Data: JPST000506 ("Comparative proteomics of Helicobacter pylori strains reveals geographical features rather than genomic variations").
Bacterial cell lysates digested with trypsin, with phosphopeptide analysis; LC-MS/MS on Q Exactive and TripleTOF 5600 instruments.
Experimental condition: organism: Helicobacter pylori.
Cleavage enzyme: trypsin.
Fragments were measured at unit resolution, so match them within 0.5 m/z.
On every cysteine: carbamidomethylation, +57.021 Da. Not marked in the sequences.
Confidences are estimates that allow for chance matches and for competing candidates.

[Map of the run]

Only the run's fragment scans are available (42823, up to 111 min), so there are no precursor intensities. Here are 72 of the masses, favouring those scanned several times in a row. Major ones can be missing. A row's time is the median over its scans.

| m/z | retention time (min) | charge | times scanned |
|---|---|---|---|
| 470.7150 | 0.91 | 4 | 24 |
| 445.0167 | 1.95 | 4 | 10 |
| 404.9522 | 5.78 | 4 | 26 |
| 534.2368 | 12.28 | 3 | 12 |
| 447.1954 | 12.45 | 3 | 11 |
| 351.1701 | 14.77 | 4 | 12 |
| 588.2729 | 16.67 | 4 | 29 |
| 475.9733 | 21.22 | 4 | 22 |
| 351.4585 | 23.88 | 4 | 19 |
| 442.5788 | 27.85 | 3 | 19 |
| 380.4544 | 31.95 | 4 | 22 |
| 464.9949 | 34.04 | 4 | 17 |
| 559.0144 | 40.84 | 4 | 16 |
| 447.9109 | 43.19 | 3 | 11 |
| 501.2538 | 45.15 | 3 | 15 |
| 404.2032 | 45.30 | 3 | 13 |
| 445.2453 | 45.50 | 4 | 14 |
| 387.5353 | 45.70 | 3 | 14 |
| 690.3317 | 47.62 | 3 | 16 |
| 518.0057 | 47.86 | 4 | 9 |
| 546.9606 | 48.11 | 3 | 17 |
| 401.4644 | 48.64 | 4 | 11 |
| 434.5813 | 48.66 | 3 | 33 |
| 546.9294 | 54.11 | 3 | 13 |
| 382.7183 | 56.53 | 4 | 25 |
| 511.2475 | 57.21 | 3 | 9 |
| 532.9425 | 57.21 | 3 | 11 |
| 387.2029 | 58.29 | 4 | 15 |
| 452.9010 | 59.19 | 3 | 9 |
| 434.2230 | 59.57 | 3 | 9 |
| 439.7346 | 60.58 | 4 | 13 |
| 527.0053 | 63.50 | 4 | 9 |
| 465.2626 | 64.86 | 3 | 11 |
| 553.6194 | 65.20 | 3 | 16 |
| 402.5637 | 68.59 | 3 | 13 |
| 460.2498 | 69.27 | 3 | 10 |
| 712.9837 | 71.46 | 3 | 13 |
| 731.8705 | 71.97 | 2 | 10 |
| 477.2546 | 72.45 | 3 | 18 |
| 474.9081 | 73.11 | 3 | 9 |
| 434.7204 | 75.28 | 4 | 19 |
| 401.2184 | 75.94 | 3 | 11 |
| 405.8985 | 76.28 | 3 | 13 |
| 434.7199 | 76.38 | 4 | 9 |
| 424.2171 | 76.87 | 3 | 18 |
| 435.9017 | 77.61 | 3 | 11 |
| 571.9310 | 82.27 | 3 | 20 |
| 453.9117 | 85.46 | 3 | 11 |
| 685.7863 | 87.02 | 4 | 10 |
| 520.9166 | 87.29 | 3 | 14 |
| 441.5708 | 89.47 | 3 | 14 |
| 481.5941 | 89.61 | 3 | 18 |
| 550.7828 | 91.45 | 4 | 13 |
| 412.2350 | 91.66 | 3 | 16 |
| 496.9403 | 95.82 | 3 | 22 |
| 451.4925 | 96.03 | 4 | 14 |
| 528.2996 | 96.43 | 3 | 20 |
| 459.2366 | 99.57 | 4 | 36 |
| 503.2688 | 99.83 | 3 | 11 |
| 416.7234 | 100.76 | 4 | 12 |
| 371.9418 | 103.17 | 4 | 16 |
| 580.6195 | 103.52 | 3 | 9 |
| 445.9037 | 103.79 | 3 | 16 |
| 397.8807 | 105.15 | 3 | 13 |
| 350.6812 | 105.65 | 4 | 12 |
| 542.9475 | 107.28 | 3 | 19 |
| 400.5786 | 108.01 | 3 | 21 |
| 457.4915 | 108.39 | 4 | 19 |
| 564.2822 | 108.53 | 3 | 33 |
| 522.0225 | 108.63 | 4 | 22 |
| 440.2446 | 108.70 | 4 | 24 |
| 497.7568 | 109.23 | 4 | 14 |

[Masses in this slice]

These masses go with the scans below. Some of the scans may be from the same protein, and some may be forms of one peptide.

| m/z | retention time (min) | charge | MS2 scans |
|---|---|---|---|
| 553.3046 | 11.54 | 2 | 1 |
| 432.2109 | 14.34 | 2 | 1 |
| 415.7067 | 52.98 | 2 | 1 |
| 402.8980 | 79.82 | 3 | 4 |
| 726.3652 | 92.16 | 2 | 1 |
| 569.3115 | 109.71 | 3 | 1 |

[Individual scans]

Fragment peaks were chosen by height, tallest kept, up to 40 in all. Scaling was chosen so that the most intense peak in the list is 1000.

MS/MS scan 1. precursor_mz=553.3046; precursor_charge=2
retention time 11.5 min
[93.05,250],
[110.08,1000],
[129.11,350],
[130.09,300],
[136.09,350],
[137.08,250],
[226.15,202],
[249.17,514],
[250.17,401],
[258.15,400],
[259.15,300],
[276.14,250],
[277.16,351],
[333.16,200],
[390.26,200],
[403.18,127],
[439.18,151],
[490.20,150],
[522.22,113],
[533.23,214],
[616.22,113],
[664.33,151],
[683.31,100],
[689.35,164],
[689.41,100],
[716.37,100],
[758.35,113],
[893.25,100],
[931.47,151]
What it could be:
* EFVNLLGGEK (0.99)
From: Site-specific DNA-methyltransferase (EC574_05470, A0A438ZHE5)
Annotation:
[93.05,250] <unknown>,
[110.08,1000] <unknown>,
[129.11,350] <y1-H2O>,
[130.09,300] <unknown>,
[136.09,350] <unknown>,
[137.08,250] <unknown>,
[226.15,202] <unknown>,
[249.17,514] <a2>,
[250.17,401] <unknown>,
[258.15,400] <y2-H2O>,
[259.15,300] <unknown>,
[276.14,250] <y2>,
[277.16,351] <b2>,
[333.16,200] <y3>,
[390.26,200] <y4>,
[403.18,127] <unknown>,
[439.18,151] <unknown>,
[490.20,150] <b4>,
[522.22,113] <unknown>,
[533.23,214] <unknown>,
[616.22,113] <y6>,
[664.33,151] <unknown>,
[683.31,100] <unknown>,
[689.35,164] <unknown>,
[689.41,100] <unknown>,
[716.37,100] <b6>,
[758.35,113] <unknown>,
[893.25,100] <unknown>,
[931.47,151] <a9>

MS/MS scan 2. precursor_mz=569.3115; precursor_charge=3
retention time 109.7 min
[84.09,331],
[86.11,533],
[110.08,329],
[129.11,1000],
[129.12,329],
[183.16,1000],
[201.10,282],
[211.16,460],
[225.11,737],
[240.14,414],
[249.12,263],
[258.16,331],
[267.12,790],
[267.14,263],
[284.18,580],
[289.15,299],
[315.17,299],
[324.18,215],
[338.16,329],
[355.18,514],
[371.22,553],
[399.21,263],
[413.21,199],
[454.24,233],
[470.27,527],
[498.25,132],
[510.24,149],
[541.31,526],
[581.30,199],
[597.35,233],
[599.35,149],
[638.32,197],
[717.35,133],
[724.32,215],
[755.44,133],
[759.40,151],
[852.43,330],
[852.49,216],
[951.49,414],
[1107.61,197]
What it could be:
* QEILDLINDETKFK (0.90)
From: Labile enterotoxin output A (DD776_03965, A0A496JCH2)
Annotation:
[84.09,331] <unknown>,
[86.11,533] <Imm-L/I>,
[110.08,329] <unknown>,
[129.11,1000] <y1-H2O>,
[129.12,329] <unknown>,
[183.16,1000] <unknown>,
[201.10,282] <unknown>,
[211.16,460] <unknown>,
[225.11,737] <unknown>,
[240.14,414] <b2-H2O>,
[249.12,263] <unknown>,
[258.16,331] <b2>,
[267.12,790] <unknown>,
[267.14,263] <unknown>,
[284.18,580] <unknown>,
[289.15,299] <unknown>,
[315.17,299] <unknown>,
[324.18,215] <unknown>,
[338.16,329] <unknown>,
[355.18,514] <unknown>,
[371.22,553] <b3>,
[399.21,263] <unknown>,
[413.21,199] <b7²⁺>,
[454.24,233] <unknown>,
[470.27,527] <b8²⁺>,
[498.25,132] <y8²⁺>,
[510.24,149] <unknown>,
[541.31,526] <unknown>,
[581.30,199] <b5-H2O>,
[597.35,233] <unknown>,
[599.35,149] <b5>,
[638.32,197] <unknown>,
[717.35,133] <unknown>,
[724.32,215] <unknown>,
[755.44,133] <unknown>,
[759.40,151] <unknown>,
[852.43,330] <unknown>,
[852.49,216] <unknown>,
[951.49,414] <unknown>,
[1107.61,197] <y9>

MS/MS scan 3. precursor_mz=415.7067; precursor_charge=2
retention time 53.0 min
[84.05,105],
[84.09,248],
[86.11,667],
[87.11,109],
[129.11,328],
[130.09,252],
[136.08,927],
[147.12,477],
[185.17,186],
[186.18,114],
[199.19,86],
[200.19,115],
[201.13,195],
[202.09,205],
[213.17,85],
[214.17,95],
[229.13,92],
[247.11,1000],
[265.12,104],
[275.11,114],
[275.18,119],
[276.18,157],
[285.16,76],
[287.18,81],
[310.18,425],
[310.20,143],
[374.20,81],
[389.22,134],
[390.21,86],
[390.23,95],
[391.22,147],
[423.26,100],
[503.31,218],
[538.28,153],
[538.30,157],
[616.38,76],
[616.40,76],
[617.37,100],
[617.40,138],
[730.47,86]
What it could be:
* TGGQPNEK (0.35)
* NQTPNEK (0.10)
From: BabB (babB, Q17ST6), if the peptide is right
Annotation (best match):
[84.05,105] <unknown>,
[84.09,248] <unknown>,
[86.11,667] <unknown>,
[87.11,109] <unknown>,
[129.11,328] <y1-H2O>,
[130.09,252] <unknown>,
[136.08,927] <unknown>,
[147.12,477] <y1>,
[185.17,186] <unknown>,
[186.18,114] <unknown>,
[199.19,86] <unknown>,
[200.19,115] <unknown>,
[201.13,195] <unknown>,
[202.09,205] <unknown>,
[213.17,85] <unknown>,
[214.17,95] <unknown>,
[229.13,92] <unknown>,
[247.11,1000] <unknown>,
[265.12,104] <unknown>,
[275.11,114] <unknown>,
[275.18,119] <unknown>,
[276.18,157] <y2>,
[285.16,76] <unknown>,
[287.18,81] <unknown>,
[310.18,425] <unknown>,
[310.20,143] <unknown>,
[374.20,81] <unknown>,
[389.22,134] <unknown>,
[390.21,86] <unknown>,
[390.23,95] <unknown>,
[391.22,147] <unknown>,
[423.26,100] <b5-H2O>,
[503.31,218] <unknown>,
[538.28,153] <unknown>,
[538.30,157] <b6-NH3>,
[616.38,76] <unknown>,
[616.40,76] <unknown>,
[617.37,100] <unknown>,
[617.40,138] <unknown>,
[730.47,86] <unknown>

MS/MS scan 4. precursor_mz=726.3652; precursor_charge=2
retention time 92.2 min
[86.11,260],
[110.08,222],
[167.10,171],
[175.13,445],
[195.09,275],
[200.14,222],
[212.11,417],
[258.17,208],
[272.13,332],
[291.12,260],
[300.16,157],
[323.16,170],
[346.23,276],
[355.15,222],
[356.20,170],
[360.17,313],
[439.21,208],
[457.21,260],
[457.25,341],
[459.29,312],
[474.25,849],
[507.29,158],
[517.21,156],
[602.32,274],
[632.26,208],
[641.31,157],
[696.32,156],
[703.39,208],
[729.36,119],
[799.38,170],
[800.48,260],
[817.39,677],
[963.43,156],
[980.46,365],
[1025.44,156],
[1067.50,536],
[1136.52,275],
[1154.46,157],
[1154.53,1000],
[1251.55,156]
What it could be:
* LSPSSYNTQLWR (0.99)
From: a variant or close relative of Oxygen-insensitive NADPH nitroreductase (rdxA, Q9ZKP7)
Annotation:
[86.11,260] <unknown>,
[110.08,222] <unknown>,
[167.10,171] <unknown>,
[175.13,445] <y1>,
[195.09,275] <unknown>,
[200.14,222] <unknown>,
[212.11,417] <unknown>,
[258.17,208] <unknown>,
[272.13,332] <unknown>,
[291.12,260] <unknown>,
[300.16,157] <unknown>,
[323.16,170] <unknown>,
[346.23,276] <unknown>,
[355.15,222] <unknown>,
[356.20,170] <unknown>,
[360.17,313] <unknown>,
[439.21,208] <unknown>,
[457.21,260] <unknown>,
[457.25,341] <y3-NH3>,
[459.29,312] <unknown>,
[474.25,849] <y3>,
[507.29,158] <unknown>,
[517.21,156] <unknown>,
[602.32,274] <y4>,
[632.26,208] <unknown>,
[641.31,157] <unknown>,
[696.32,156] <unknown>,
[703.39,208] <y5>,
[729.36,119] <unknown>,
[799.38,170] <y6-H2O>,
[800.48,260] <y6-NH3>,
[817.39,677] <y6>,
[963.43,156] <y7-NH3>,
[980.46,365] <y7>,
[1025.44,156] <unknown>,
[1067.50,536] <y8>,
[1136.52,275] <y9-H2O>,
[1154.46,157] <unknown>,
[1154.53,1000] <y9>,
[1251.55,156] <y10>

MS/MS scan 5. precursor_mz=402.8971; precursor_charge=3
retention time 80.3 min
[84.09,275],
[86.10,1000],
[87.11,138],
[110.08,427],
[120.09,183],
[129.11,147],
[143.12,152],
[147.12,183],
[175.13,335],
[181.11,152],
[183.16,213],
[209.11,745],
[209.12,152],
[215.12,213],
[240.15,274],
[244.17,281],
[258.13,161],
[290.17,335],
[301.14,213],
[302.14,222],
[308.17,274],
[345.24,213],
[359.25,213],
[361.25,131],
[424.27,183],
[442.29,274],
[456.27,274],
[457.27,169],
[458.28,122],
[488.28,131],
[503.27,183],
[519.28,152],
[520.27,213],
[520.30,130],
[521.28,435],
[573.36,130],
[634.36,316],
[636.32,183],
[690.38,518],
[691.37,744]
What it could be:
* GLSVESIRAFK (0.99)
From: DNA primase (dnaG, A0A1A9H6I8)
Annotation:
[84.09,275] <unknown>,
[86.10,1000] <Imm-L/I>,
[87.11,138] <unknown>,
[110.08,427] <unknown>,
[120.09,183] <Imm-F>,
[129.11,147] <y1-H2O>,
[143.12,152] <a2>,
[147.12,183] <y1>,
[175.13,335] <unknown>,
[181.11,152] <unknown>,
[183.16,213] <y3²⁺>,
[209.11,745] <unknown>,
[209.12,152] <unknown>,
[215.12,213] <unknown>,
[240.15,274] <b3-H2O>,
[244.17,281] <unknown>,
[258.13,161] <b3>,
[290.17,335] <unknown>,
[301.14,213] <unknown>,
[302.14,222] <unknown>,
[308.17,274] <unknown>,
[345.24,213] <unknown>,
[359.25,213] <unknown>,
[361.25,131] <y6²⁺>,
[424.27,183] <unknown>,
[442.29,274] <unknown>,
[456.27,274] <unknown>,
[457.27,169] <unknown>,
[458.28,122] <unknown>,
[488.28,131] <unknown>,
[503.27,183] <y4-H2O>,
[519.28,152] <y9²⁺>,
[520.27,213] <unknown>,
[520.30,130] <unknown>,
[521.28,435] <y4>,
[573.36,130] <b6>,
[634.36,316] <y5>,
[636.32,183] <unknown>,
[690.38,518] <unknown>,
[691.37,744] <unknown>

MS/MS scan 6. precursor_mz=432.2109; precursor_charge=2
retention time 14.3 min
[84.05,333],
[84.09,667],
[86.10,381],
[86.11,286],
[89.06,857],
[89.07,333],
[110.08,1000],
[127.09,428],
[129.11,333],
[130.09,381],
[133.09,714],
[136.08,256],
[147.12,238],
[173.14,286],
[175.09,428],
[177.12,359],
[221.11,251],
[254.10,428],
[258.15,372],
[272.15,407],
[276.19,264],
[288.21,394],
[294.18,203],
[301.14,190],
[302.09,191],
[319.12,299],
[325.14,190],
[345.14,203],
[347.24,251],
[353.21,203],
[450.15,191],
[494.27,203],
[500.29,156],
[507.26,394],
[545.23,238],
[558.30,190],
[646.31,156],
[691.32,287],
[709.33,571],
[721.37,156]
What it could be:
* EQRMDGK (0.90)
From: Adhesin-binding fucosylated histo-blood group (babB, Q6U2D3)
Annotation:
[84.05,333] <unknown>,
[84.09,667] <unknown>,
[86.10,381] <unknown>,
[86.11,286] <unknown>,
[89.06,857] <unknown>,
[89.07,333] <unknown>,
[110.08,1000] <unknown>,
[127.09,428] <unknown>,
[129.11,333] <y1-H2O>,
[130.09,381] <unknown>,
[133.09,714] <unknown>,
[136.08,256] <unknown>,
[147.12,238] <y1>,
[173.14,286] <unknown>,
[175.09,428] <unknown>,
[177.12,359] <unknown>,
[221.11,251] <unknown>,
[254.10,428] <unknown>,
[258.15,372] <b2>,
[272.15,407] <unknown>,
[276.19,264] <unknown>,
[288.21,394] <unknown>,
[294.18,203] <unknown>,
[301.14,190] <y3-H2O>,
[302.09,191] <y3-NH3>,
[319.12,299] <y3>,
[325.14,190] <unknown>,
[345.14,203] <unknown>,
[347.24,251] <unknown>,
[353.21,203] <unknown>,
[450.15,191] <y4>,
[494.27,203] <unknown>,
[500.29,156] <unknown>,
[507.26,394] <unknown>,
[545.23,238] <b4>,
[558.30,190] <unknown>,
[646.31,156] <unknown>,
[691.32,287] <unknown>,
[709.33,571] <unknown>,
[721.37,156] <unknown>

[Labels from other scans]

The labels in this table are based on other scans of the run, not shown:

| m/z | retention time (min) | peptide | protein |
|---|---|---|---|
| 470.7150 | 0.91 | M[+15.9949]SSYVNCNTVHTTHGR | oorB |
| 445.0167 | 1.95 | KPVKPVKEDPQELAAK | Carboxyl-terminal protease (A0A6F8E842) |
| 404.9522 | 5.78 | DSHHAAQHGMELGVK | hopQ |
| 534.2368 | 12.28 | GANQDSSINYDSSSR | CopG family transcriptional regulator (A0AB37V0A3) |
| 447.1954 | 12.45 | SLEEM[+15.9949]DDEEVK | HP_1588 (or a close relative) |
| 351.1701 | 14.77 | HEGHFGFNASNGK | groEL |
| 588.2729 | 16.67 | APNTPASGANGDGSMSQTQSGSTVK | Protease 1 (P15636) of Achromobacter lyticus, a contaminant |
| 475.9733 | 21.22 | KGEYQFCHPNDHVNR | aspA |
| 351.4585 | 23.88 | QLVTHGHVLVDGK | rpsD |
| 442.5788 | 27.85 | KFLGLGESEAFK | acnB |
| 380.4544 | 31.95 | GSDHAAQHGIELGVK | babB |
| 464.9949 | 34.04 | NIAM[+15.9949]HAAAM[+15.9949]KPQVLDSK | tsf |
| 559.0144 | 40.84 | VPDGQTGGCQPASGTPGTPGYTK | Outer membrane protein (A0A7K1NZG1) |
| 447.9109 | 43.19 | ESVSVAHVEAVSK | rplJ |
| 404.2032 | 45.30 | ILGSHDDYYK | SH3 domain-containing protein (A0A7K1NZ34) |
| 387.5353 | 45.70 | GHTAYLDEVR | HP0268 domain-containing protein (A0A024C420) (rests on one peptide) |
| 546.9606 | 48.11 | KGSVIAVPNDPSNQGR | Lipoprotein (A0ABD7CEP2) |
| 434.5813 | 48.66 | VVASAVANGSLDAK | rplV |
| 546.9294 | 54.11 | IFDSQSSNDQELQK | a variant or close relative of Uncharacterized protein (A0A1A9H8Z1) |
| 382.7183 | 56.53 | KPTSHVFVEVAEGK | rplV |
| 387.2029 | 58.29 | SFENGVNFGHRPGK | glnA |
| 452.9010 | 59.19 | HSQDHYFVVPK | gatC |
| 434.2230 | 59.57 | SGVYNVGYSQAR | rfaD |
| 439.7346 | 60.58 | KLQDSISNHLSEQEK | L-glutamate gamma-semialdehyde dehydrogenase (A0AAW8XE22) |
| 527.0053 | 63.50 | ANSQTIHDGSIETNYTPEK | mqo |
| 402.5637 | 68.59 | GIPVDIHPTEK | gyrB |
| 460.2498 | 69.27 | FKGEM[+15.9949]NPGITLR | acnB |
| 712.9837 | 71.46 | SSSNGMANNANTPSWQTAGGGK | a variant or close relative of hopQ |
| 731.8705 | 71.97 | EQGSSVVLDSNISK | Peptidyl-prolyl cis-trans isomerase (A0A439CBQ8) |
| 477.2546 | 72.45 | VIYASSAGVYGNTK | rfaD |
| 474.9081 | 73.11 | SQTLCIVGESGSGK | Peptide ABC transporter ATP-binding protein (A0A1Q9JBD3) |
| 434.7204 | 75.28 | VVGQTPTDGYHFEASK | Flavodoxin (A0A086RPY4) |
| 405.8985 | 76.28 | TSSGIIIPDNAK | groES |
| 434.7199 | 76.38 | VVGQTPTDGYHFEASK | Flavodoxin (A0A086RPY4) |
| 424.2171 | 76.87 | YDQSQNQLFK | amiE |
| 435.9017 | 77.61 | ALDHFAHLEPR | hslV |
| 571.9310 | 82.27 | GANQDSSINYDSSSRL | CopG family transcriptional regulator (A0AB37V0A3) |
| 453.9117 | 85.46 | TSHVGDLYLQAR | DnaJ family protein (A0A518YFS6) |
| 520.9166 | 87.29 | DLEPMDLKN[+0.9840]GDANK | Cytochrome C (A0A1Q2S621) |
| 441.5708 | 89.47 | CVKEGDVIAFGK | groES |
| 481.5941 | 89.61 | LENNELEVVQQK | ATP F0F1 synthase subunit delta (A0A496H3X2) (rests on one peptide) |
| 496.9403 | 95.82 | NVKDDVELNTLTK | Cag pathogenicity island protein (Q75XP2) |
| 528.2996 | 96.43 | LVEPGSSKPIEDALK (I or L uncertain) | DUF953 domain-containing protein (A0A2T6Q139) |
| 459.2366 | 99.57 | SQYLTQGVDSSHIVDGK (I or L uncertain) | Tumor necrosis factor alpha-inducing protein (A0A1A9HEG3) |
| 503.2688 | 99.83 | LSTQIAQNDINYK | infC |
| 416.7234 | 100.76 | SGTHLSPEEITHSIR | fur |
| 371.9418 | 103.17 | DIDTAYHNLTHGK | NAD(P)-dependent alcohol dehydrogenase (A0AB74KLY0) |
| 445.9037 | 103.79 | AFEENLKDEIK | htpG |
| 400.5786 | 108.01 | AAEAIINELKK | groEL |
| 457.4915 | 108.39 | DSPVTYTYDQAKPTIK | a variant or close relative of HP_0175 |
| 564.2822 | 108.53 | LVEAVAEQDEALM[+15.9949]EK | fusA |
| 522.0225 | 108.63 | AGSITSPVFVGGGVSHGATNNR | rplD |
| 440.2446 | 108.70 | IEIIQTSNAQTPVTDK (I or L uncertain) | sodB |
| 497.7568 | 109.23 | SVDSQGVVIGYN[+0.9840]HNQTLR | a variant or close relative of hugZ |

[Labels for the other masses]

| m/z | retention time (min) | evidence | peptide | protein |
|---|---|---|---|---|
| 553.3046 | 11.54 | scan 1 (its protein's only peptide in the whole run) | EFVNLLGGEK | Site-specific DNA-methyltransferase (A0A438ZHE5) (rests on one peptide) |
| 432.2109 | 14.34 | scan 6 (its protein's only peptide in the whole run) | EQRMDGK | babB (rests on one peptide) |
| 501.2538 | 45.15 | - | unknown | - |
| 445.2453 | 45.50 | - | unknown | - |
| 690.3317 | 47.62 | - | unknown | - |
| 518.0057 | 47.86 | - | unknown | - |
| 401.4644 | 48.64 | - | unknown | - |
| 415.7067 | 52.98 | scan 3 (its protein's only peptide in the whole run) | TGGQPNEK (only a guess) | babB, if the peptide is right (rests on one peptide) |
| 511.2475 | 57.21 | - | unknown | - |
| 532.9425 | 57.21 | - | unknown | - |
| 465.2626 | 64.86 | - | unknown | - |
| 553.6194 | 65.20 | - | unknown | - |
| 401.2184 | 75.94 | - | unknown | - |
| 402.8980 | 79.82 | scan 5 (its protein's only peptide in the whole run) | GLSVESIRAFK | dnaG (rests on one peptide) |
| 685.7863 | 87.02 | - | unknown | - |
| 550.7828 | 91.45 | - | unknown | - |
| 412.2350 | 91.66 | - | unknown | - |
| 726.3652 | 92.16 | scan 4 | LSPSSYNTQLWR | a variant or close relative of rdxA |
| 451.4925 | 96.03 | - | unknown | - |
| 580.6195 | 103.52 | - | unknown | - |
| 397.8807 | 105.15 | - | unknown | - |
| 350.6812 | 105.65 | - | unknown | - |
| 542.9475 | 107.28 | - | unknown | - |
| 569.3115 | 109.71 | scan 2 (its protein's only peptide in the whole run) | QEILDLINDETKFK | Labile enterotoxin output A (A0A496JCH2) (rests on one peptide) |